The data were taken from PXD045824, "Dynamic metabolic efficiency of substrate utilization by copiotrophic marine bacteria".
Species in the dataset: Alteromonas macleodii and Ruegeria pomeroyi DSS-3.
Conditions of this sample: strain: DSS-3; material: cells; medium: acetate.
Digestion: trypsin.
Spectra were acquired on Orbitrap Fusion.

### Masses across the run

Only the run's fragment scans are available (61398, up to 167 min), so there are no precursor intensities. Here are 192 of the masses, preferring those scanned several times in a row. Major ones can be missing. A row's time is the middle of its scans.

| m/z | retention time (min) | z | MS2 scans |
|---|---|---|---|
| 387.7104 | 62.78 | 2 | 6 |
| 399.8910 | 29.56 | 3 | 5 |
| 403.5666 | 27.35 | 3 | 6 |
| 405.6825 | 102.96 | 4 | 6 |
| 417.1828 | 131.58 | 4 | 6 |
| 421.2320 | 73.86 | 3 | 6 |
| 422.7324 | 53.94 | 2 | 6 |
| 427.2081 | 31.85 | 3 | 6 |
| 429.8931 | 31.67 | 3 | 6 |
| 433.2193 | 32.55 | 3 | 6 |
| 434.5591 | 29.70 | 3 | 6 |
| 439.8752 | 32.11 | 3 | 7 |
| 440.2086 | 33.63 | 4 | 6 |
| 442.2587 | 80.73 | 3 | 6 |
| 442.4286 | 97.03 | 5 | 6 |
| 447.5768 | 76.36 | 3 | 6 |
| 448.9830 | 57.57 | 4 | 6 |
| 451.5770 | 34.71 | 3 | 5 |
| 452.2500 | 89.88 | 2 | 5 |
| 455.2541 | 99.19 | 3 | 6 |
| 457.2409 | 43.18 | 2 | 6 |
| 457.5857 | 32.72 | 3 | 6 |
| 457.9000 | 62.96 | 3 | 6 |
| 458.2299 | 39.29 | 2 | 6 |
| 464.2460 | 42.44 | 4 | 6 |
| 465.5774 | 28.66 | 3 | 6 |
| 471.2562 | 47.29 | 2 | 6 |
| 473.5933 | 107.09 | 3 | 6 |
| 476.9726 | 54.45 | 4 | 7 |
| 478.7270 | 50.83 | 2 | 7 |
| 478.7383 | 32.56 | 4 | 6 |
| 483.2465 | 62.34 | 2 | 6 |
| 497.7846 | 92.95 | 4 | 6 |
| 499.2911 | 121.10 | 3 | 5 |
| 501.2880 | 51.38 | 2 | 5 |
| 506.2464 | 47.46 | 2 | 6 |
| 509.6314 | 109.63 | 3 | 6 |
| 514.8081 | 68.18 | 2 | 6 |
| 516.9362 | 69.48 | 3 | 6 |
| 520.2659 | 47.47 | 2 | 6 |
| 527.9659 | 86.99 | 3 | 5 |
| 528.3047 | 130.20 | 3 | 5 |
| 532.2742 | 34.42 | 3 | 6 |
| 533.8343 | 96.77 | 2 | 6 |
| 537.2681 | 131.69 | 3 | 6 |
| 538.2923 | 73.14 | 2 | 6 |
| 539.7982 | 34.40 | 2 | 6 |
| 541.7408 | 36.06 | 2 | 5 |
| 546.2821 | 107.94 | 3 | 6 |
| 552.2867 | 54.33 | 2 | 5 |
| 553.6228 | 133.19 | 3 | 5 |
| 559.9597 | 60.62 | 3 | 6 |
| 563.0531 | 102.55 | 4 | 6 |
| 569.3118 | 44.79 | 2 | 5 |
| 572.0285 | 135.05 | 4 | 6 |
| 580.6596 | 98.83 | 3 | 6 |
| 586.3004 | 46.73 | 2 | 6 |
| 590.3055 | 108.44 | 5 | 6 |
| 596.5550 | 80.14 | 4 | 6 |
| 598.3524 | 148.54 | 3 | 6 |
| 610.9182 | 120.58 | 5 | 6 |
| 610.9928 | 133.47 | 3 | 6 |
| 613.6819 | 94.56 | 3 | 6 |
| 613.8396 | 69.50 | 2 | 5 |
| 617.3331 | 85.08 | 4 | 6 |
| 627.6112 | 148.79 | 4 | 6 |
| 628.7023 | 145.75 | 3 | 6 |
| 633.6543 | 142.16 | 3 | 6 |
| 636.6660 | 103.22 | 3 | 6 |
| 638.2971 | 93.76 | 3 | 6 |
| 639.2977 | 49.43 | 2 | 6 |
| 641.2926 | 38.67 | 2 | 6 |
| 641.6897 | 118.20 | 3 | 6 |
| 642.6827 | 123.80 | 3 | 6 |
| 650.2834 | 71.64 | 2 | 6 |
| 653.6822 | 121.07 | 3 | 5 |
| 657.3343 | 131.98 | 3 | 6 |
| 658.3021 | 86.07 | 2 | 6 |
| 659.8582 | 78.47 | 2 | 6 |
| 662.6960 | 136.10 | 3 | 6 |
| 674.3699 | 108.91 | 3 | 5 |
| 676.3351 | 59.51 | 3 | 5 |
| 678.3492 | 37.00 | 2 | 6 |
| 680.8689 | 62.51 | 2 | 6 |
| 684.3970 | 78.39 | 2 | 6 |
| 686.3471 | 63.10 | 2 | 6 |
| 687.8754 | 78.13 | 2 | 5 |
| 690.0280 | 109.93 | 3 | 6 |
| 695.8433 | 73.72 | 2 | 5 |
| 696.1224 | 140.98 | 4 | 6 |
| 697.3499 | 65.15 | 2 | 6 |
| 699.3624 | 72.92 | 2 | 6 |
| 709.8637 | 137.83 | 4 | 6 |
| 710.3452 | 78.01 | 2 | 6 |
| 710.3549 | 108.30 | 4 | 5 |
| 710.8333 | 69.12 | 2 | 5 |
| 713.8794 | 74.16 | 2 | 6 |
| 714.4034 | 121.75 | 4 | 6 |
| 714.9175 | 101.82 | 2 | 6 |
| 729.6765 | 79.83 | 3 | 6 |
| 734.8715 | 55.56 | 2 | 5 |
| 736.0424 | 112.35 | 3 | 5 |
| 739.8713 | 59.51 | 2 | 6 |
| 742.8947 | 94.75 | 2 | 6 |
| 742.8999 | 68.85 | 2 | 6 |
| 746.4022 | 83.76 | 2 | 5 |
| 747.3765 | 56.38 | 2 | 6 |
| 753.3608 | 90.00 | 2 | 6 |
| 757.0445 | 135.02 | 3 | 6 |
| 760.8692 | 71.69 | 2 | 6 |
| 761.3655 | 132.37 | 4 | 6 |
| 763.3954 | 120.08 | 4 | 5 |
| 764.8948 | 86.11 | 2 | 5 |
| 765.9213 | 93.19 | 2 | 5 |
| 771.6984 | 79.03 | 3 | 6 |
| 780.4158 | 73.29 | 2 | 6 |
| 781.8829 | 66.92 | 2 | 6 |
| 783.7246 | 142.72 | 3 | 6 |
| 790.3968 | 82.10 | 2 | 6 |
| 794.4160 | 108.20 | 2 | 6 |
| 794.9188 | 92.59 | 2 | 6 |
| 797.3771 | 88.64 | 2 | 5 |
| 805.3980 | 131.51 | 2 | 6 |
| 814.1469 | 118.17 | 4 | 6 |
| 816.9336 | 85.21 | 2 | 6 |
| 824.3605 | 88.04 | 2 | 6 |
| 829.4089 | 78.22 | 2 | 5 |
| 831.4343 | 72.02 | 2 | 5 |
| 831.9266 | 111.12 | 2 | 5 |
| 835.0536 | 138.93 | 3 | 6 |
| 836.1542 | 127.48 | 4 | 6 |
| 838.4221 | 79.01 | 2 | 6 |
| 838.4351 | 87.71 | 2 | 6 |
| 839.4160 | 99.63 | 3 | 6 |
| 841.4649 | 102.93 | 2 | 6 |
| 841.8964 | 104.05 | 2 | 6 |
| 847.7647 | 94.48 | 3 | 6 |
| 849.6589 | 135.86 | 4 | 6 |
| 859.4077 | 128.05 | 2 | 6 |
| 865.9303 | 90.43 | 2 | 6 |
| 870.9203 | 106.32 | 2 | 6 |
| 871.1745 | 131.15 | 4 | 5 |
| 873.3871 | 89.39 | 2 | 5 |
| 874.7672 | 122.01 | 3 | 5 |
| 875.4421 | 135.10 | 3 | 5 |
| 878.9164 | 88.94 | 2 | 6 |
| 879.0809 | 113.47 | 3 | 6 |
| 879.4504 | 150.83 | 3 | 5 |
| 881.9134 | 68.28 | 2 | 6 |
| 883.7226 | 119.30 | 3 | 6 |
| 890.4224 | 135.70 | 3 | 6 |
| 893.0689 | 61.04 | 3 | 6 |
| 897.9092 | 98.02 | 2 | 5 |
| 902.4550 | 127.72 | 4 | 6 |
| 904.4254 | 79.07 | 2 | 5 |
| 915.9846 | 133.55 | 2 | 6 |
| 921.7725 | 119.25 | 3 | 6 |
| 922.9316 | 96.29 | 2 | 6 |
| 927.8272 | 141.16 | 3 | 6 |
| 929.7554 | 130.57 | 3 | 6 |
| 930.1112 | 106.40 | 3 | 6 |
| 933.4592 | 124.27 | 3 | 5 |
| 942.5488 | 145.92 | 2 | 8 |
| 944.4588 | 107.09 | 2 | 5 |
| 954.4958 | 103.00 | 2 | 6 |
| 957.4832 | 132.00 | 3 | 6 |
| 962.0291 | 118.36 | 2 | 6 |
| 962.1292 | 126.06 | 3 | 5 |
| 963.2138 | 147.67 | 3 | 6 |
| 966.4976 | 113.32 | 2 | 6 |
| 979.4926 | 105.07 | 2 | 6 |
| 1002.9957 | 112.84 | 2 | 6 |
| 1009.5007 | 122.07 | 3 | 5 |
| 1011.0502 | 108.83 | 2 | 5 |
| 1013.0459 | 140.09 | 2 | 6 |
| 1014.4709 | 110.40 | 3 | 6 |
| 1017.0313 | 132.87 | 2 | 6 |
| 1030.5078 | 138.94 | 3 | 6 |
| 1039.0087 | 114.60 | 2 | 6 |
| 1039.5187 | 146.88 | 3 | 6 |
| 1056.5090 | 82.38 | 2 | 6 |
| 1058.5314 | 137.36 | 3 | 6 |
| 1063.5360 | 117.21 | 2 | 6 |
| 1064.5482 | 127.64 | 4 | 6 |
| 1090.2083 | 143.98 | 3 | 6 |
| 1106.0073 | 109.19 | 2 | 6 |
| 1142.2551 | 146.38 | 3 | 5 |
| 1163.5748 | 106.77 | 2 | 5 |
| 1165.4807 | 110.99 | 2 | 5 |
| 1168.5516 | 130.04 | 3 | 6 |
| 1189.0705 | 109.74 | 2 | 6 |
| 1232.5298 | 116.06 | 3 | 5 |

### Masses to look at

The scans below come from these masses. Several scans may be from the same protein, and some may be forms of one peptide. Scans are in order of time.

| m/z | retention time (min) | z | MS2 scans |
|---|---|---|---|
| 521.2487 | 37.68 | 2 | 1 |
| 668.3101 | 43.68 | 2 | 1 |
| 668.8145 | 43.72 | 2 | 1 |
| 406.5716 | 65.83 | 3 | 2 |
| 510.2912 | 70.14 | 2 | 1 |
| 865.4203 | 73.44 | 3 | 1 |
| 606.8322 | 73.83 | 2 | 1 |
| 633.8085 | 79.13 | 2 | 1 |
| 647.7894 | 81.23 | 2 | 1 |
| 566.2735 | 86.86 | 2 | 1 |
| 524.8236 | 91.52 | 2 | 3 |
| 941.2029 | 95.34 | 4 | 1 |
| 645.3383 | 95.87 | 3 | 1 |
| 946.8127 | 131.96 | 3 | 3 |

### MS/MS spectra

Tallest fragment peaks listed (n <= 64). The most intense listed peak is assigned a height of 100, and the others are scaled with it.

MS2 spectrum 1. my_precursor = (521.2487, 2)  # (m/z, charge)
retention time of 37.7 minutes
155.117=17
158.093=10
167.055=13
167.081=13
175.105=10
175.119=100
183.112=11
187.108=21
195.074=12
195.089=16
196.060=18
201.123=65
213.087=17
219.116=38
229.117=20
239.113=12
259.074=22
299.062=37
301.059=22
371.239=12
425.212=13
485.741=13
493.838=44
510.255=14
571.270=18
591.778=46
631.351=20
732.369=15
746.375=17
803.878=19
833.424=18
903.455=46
Interpretation: unknown

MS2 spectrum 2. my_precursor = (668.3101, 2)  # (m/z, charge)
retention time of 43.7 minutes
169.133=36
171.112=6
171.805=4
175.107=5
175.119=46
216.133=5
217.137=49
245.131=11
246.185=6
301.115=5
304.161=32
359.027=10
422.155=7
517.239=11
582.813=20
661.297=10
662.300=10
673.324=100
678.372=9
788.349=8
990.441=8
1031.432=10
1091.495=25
Interpretation: IMTTTDPQTGDR - 0.90
Protein: Cytochrome P450 family protein (SPO1898, Q5LS71)
Fragment assignments:
y_6	673.324
a_2	217.137
y_1	175.119
y_10	1091.495
b_2	245.131
y_7	788.349
y_9	990.441

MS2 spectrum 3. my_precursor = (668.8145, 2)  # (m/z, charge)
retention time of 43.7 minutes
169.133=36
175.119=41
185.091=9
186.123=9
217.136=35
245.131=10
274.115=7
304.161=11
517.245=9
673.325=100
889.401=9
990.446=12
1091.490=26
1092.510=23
Interpretation: IMTTTDPQTGDR selected as M+1 - 0.90
Protein: Cytochrome P450 family protein (SPO1898, Q5LS71)
Fragment assignments:
y_6	673.325
y_1	175.119
a_2	217.136
y_10	1091.490
y_9	990.446
b_2	245.131
y_8	889.401

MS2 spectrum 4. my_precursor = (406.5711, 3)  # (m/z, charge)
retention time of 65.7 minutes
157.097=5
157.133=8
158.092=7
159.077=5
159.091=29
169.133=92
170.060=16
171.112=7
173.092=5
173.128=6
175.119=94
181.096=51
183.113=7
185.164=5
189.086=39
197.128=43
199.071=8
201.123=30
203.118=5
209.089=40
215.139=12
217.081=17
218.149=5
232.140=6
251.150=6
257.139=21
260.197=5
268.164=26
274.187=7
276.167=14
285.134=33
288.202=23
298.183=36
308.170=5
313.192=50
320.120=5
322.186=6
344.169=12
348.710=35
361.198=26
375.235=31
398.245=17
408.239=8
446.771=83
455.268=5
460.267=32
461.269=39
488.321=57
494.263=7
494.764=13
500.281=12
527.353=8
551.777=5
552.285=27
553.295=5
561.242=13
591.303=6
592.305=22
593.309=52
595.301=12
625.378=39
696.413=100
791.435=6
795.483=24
Interpretation: EPVPVAHLTVR - 0.99
Protein: Cytochrome P450 family protein (SPO1898, Q5LS71)
Fragment assignments:
y_6	696.413
y_1	175.119
y_8(2+)	446.771
y_4	488.321
y_5(2+)	313.192
b_2-18	209.089
y_5	625.378
y_8(3+)	298.183
y_6(2+)	348.710
y_3	375.235
int PVA	268.164
y_7	795.483
y_7(2+)	398.245
y_1-17	158.092
y_2	274.187
int AHL	322.186
int VAH	308.170

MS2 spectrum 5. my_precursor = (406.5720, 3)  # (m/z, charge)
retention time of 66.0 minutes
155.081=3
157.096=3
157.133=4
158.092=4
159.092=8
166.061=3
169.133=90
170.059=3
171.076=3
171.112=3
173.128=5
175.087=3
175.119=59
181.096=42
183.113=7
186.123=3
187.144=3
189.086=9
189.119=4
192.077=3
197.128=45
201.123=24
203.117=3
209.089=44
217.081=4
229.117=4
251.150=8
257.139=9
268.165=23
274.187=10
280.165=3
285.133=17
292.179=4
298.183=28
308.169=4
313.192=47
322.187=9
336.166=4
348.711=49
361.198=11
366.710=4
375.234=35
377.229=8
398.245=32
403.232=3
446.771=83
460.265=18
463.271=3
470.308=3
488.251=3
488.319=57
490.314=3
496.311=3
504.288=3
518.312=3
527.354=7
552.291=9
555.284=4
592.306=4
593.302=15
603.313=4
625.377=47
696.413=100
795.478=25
Same precursor as scan 4 and at about the same time. The peaks in common include that scan's y_5, y_5(2+), y_6, y_6(2+), y_7, y_7(2+), y_8(2+) and y_8(3+).
Interpretation: EPVPVAHLTVR - 0.99
Protein: Cytochrome P450 family protein (SPO1898, Q5LS71)
Fragment assignments:
y_6	696.413
int PV-28	169.133
y_8(2+)	446.771
y_1	175.119
y_4	488.319
y_6(2+)	348.711
y_5	625.377
y_5(2+)	313.192
int PV	197.128
b_2-18	209.089
y_3	375.234
y_7(2+)	398.245
y_8(3+)	298.183
y_7	795.478
int TV	201.123
int PVA	268.165
y_2	274.187
int AHL	322.187
int HL	251.150
int TV-18	183.113
int TV-28	173.128
y_1-17	158.092
int VAH	308.169
int VA	171.112
y_4-18	470.308

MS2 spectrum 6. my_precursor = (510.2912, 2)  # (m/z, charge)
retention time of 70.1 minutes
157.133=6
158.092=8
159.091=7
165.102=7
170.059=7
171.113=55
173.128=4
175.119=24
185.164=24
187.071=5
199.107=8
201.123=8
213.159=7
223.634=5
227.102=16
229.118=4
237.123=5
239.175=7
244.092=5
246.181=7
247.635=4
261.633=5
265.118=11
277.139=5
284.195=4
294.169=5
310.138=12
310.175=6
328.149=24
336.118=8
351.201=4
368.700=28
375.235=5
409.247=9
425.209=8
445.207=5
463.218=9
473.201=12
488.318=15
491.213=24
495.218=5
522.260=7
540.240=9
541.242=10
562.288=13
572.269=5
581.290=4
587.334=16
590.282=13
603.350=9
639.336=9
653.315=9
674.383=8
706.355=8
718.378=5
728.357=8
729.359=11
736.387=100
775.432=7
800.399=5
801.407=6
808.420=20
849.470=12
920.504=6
Interpretation: VAIPETYVK - 0.99
Protein: Vitamin B12-dependent ribonucleotide reductase (nrdJ, Q5LRJ1)
Fragment assignments:
y_6	736.387
b_2	171.113
y_6(2+)	368.700
int PET	328.149
int PETY	491.213
int PETYV	590.282
y_7	849.470
int PET-18	310.138
y_3	409.247
y_5	639.336
y_2	246.181
y_8	920.504
y_6-18	718.378
b_3	284.195

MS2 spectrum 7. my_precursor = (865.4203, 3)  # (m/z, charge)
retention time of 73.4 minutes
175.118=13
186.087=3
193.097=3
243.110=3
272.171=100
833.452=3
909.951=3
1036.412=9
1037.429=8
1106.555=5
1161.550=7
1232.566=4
Interpretation: ANGYEQLSVKPVPLDHSNC[Carbamidomethyl]PDPR selected as M+1 - 0.55 / something else - 0.45
Protein: Vitamin B12-dependent ribonucleotide reductase (nrdJ, Q5LRJ1), if the peptide is right
Fragment assignments:
y_2	272.171
y_1	175.118
b_21(2+)	1161.550
b_17-17(2+)	909.951
b_2	186.087
b_3	243.110

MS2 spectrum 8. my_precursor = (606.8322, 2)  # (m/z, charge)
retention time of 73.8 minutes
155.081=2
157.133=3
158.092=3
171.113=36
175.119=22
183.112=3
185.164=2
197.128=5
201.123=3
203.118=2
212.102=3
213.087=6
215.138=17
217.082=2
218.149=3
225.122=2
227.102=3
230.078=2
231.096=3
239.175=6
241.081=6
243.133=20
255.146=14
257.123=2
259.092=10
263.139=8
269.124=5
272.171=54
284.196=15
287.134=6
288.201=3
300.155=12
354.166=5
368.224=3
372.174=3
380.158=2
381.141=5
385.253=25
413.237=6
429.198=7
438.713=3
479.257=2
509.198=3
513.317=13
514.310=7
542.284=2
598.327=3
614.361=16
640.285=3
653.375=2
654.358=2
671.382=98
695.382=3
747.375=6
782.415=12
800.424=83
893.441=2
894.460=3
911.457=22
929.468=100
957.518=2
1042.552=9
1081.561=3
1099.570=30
Interpretation: unassigned

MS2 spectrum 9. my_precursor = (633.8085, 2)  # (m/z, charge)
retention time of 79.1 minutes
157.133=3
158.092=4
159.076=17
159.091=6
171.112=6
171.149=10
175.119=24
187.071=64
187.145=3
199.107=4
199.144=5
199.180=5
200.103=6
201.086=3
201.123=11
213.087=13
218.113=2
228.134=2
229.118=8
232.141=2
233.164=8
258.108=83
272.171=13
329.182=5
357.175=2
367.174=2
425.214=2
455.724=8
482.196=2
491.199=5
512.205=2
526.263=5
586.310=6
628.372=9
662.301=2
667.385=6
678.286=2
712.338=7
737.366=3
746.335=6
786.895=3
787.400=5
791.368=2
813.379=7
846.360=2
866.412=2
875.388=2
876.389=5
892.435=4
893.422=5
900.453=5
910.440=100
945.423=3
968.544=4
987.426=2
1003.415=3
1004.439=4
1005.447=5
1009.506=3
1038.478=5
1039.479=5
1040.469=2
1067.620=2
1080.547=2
Interpretation: DAAVPTWTYSR - 0.99
Protein: Acetyltransferase, GNAT family (SPO1987, Q5LRY3)
Fragment assignments:
y_7	910.440
b_3	258.108
b_2	187.071
y_1	175.119
a_2	159.076
y_7(2+)	455.724
y_5	712.338
int AV	171.112
immonium W	159.091
y_4	526.263
a_4	329.182
y_1-17	158.092
int PT	199.107
y_7-18	892.435
y_8	1009.506
b_4	357.175
y_9	1080.547
y_3	425.214

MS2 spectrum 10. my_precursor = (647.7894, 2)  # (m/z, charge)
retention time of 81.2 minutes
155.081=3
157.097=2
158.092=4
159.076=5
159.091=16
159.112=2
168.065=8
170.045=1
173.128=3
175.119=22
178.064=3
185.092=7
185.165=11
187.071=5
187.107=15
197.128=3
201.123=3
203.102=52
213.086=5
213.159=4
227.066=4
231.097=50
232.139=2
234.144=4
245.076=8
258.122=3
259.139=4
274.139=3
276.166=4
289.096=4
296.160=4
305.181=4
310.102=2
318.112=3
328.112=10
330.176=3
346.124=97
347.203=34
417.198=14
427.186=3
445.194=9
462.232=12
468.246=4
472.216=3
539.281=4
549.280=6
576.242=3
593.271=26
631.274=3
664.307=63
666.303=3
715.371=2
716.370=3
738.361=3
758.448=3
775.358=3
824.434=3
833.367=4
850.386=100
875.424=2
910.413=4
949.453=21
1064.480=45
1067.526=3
Interpretation: TEDVWAMDATR - 0.99
Protein: Acetyltransferase, GNAT family (SPO1987, Q5LRY3)
Fragment assignments:
y_7	850.386
b_3	346.124
y_6	664.307
a_2	203.102
b_2	231.097
y_9	1064.480
y_3	347.203
y_5	593.271
y_1	175.119
y_8	949.453
immonium W	159.091
a_4	417.198
y_4	462.232
b_3-18	328.112
b_4	445.194
int ED	245.076
b_2-18	213.086
int DA-28	159.076
int DA	187.071
y_1-17	158.092
y_2-17	259.139
y_7-17	833.367
y_2	276.166
int ED-18	227.066
int WA	258.122
int DVWA	472.216
b_4-18	427.186
int AMD	318.112
b_5	631.274
y_5-17	576.242
y_3-17	330.176

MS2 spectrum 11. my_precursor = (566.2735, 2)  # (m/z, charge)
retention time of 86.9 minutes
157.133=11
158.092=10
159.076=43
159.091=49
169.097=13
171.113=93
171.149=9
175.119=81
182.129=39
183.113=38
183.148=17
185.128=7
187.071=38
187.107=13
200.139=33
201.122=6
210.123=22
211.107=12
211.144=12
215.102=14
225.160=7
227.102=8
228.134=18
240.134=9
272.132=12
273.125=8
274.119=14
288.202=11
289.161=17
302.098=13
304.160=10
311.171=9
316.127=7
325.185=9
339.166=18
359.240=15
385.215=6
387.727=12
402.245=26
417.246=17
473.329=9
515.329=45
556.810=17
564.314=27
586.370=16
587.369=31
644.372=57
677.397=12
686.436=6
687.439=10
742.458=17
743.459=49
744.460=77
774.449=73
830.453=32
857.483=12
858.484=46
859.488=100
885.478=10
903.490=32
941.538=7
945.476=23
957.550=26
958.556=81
Interpretation: DADWELINR - 0.99
Protein: Vitamin B12-dependent ribonucleotide reductase (nrdJ, Q5LRJ1)
Fragment assignments:
y_1	175.119
y_5	644.372
immonium W	159.091
y_4	515.329
a_2	159.076
b_2	187.071
y_6	830.453
y_3	402.245
y_7	945.476
y_2	289.161
b_3	302.098
y_2-17	272.132
y_1-17	158.092
y_3-17	385.215

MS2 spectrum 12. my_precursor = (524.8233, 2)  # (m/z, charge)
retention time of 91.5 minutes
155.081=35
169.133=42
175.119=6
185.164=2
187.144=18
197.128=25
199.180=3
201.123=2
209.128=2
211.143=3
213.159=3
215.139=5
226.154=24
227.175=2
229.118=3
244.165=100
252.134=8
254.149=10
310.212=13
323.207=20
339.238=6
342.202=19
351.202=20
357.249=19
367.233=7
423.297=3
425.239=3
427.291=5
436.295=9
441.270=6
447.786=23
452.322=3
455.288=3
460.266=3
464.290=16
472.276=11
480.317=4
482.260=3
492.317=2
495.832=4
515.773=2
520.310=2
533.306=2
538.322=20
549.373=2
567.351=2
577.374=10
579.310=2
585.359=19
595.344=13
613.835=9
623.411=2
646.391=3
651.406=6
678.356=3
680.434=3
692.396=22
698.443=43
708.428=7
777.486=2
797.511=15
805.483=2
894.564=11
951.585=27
Interpretation: no reliable match

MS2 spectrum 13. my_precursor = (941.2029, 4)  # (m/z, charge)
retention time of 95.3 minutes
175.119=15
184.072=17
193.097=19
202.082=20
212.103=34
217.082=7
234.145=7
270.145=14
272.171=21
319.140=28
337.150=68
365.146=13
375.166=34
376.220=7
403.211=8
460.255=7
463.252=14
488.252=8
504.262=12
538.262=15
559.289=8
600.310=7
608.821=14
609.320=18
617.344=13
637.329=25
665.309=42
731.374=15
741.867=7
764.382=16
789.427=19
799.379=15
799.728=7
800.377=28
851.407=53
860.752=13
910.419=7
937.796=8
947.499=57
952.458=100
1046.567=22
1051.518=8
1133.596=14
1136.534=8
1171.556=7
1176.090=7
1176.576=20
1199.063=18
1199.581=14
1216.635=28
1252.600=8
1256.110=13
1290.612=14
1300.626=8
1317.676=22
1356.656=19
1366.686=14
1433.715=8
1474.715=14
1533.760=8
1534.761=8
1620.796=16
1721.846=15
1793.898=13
Interpretation: TDLAHVKPEGATFDDIGKGEEEGLSNVTSVSDSAASK - 0.90
Protein: Vitamin B12-dependent ribonucleotide reductase (nrdJ, Q5LRJ1)
Fragment assignments:
y_10	952.458
y_9	851.407
y_7	665.309
b_6	637.329
b_23(2+)	1199.063
y_8	764.382
b_15(2+)	799.379
b_5	538.262
b_25-17(2+)	1290.612
y_5	463.252
y_13	1252.600
y_11	1051.518
b_14(2+)	741.867
b_2	217.082
y_4	376.220
y_2	234.145

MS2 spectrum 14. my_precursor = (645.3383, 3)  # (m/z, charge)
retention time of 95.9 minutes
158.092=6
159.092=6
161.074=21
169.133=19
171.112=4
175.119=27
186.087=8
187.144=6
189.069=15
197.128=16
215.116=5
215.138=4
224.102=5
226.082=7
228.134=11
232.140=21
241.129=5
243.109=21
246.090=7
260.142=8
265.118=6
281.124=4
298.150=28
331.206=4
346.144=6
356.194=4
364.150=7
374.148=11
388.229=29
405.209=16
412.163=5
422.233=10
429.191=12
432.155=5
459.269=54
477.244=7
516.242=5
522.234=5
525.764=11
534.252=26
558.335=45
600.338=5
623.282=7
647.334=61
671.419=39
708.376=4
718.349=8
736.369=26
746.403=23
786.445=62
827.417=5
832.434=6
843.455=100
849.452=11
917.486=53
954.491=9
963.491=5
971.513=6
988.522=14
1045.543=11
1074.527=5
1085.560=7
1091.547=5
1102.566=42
Interpretation: MKFDTIINQPVIETER - 0.99
Protein: Acetyltransferase, GNAT family (SPO1987, Q5LRY3)
Fragment assignments:
y_7	843.455
y_5	647.334
y_1	175.119
y_4	534.252
b_6	736.369
y_6	746.403
y_3	405.209
b_7	849.452
y_7(2+)	422.233
y_8-17	954.491
b_2	260.142
b_6-18	718.349
int FDT	364.150
b_5	623.282
y_9	1085.560
y_8	971.513
y_1-17	158.092
b_7-17	832.434
b_9-17	1074.527
b_9	1091.547
b_8	963.491
b_4	522.234
y_4-18	516.242
int INQ	356.194
a_6	708.376
Likely interfering peptide: GMGGAMDLVAGVGR, 2+, precursor 645.82. Ions: b_2 189.069, y_2 232.140, b_3 246.090, y_3 331.206, b_5 374.148, y_4 388.229, y_5 459.269, y_6 558.335, y_7 671.419, y_8 786.445, y_9 917.486, y_10 988.522, y_11 1045.543, y_12 1102.566

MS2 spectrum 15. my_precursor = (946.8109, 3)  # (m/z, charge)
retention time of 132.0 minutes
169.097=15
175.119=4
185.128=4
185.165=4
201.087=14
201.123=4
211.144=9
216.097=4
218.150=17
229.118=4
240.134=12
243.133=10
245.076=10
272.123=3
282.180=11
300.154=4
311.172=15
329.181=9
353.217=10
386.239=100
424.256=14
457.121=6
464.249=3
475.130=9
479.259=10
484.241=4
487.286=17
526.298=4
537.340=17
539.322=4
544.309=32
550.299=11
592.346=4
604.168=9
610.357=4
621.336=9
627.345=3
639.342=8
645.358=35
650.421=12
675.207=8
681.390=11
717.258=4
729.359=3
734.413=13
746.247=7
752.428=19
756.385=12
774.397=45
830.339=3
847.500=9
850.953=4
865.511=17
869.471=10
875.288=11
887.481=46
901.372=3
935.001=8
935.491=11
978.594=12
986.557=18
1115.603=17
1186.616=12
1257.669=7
Interpretation: LSQPLAAALIEDDDEAAEVLETGTPAAK - 0.99
Protein: Vitamin B12-dependent ribonucleotide reductase (nrdJ, Q5LRJ1)
Fragment assignments:
y_4	386.239
y_9	887.481
y_8	774.397
y_7	645.358
y_6	544.309
b_8	752.428
y_10	986.557
y_2	218.150
y_11	1115.603
int PLAAAL	537.340
b_9	865.511
y_5	487.286
b_3-18	311.172
int PA	169.097
int PLAAA	424.256
int EA	201.087
b_8-18	734.413
y_8-18	756.385
y_12	1186.616
int PAA	240.134
b_10	978.594
b_7	681.390
int PLA	282.180
int ED	245.076
y_9-18	869.471
int IE	243.133
int PLAA	353.217
int PL	211.144
b_9-18	847.500
b_3	329.181
int EDDD	475.130
y_13	1257.669
int AEV	300.154
int LA	185.128
int EV	229.118
int SQ	216.097
b_2	201.123
b_6-18	592.346
y_6-18	526.298
b_6	610.357
b_5	539.322
int EAA	272.123
y_7-18	627.345

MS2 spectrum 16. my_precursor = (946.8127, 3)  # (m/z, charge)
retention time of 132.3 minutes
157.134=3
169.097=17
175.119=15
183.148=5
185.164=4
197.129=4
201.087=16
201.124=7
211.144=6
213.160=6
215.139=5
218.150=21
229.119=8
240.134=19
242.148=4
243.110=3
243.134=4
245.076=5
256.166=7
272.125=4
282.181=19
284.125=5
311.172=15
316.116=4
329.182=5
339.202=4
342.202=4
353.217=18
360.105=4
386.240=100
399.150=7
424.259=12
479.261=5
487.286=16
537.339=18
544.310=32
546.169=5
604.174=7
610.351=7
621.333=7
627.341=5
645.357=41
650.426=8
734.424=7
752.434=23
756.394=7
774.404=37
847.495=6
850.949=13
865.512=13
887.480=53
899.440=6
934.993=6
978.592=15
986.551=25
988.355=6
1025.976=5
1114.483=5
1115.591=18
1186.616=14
The same precursor as scan 15 and at about the same time. Shared peaks include that scan's y_5, y_6, y_7, y_8, y_9, y_10, y_11 and y_12.
Interpretation: LSQPLAAALIEDDDEAAEVLETGTPAAK - 0.99
Protein: Vitamin B12-dependent ribonucleotide reductase (nrdJ, Q5LRJ1)
Fragment assignments:
y_4	386.240
y_9	887.480
y_7	645.357
y_8	774.404
y_6	544.310
y_10	986.551
b_8	752.434
y_2	218.150
int PLA	282.181
int PAA	240.134
int PLAAAL	537.339
y_11	1115.591
int PLAA	353.217
int PA	169.097
y_5	487.286
int EA	201.087
b_3-18	311.172
b_10	978.592
y_12	1186.616
b_9	865.512
int PLAAA	424.259
int EV	229.119
b_2	201.124
y_8-18	756.394
b_8-18	734.424
int LAA	256.166
b_6	610.351
int VL	213.160
b_9-18	847.495
int PL	211.144
y_7-18	627.341
int IE-28	215.139
int PL-28	183.148
int ED	245.076
b_3	329.182
int EDD	360.105
int VL-28	185.164
int DEA	316.116
int EAA	272.125
int EVL	342.202
int QPL	339.202
int IE	243.134

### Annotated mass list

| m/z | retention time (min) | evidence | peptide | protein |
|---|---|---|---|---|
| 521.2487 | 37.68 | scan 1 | unknown | - |
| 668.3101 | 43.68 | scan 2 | IMTTTDPQTGDR | Cytochrome P450 family protein (Q5LS71) |
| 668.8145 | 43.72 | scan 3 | IMTTTDPQTGDR selected as M+1 | Cytochrome P450 family protein (Q5LS71) |
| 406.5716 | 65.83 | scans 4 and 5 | EPVPVAHLTVR | Cytochrome P450 family protein (Q5LS71) |
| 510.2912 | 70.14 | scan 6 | VAIPETYVK | nrdJ |
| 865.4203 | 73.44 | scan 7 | ANGYEQLSVKPVPLDHSNC[Carbamidomethyl]PDPR selected as M+1 (uncertain) | nrdJ, if the peptide is right |
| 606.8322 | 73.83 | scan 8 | unknown | - |
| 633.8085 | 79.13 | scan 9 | DAAVPTWTYSR | Acetyltransferase, GNAT family (Q5LRY3) |
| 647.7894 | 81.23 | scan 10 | TEDVWAMDATR | Acetyltransferase, GNAT family (Q5LRY3) |
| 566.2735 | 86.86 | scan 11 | DADWELINR | nrdJ |
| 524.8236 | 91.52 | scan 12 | unknown | - |
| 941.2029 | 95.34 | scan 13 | TDLAHVKPEGATFDDIGKGEEEGLSNVTSVSDSAASK | nrdJ |
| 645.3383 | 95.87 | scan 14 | MKFDTIINQPVIETER | Acetyltransferase, GNAT family (Q5LRY3) |
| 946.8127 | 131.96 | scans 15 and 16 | LSQPLAAALIEDDDEAAEVLETGTPAAK | nrdJ |

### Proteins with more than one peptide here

- Scans 2, 3, 4 and 5: 2 peptides of Cytochrome P450 family protein (SPO1898, Q5LS71). These scans cover residues 237-248 and 428-438 of its 450 residues.
- Scans 6, 11, 13, 15 and 16: 4 peptides of Vitamin B12-dependent ribonucleotide reductase (nrdJ, Q5LRJ1). These scans cover residues 346-354, 406-414, 909-936 and 1072-1108 of its 1214 residues. Scan 7 may belong here too.
- Scans 9, 10 and 14: 3 peptides of Acetyltransferase, GNAT family (SPO1987, Q5LRY3). These scans cover residues 1-16, 68-78 and 166-176 of its 178 residues.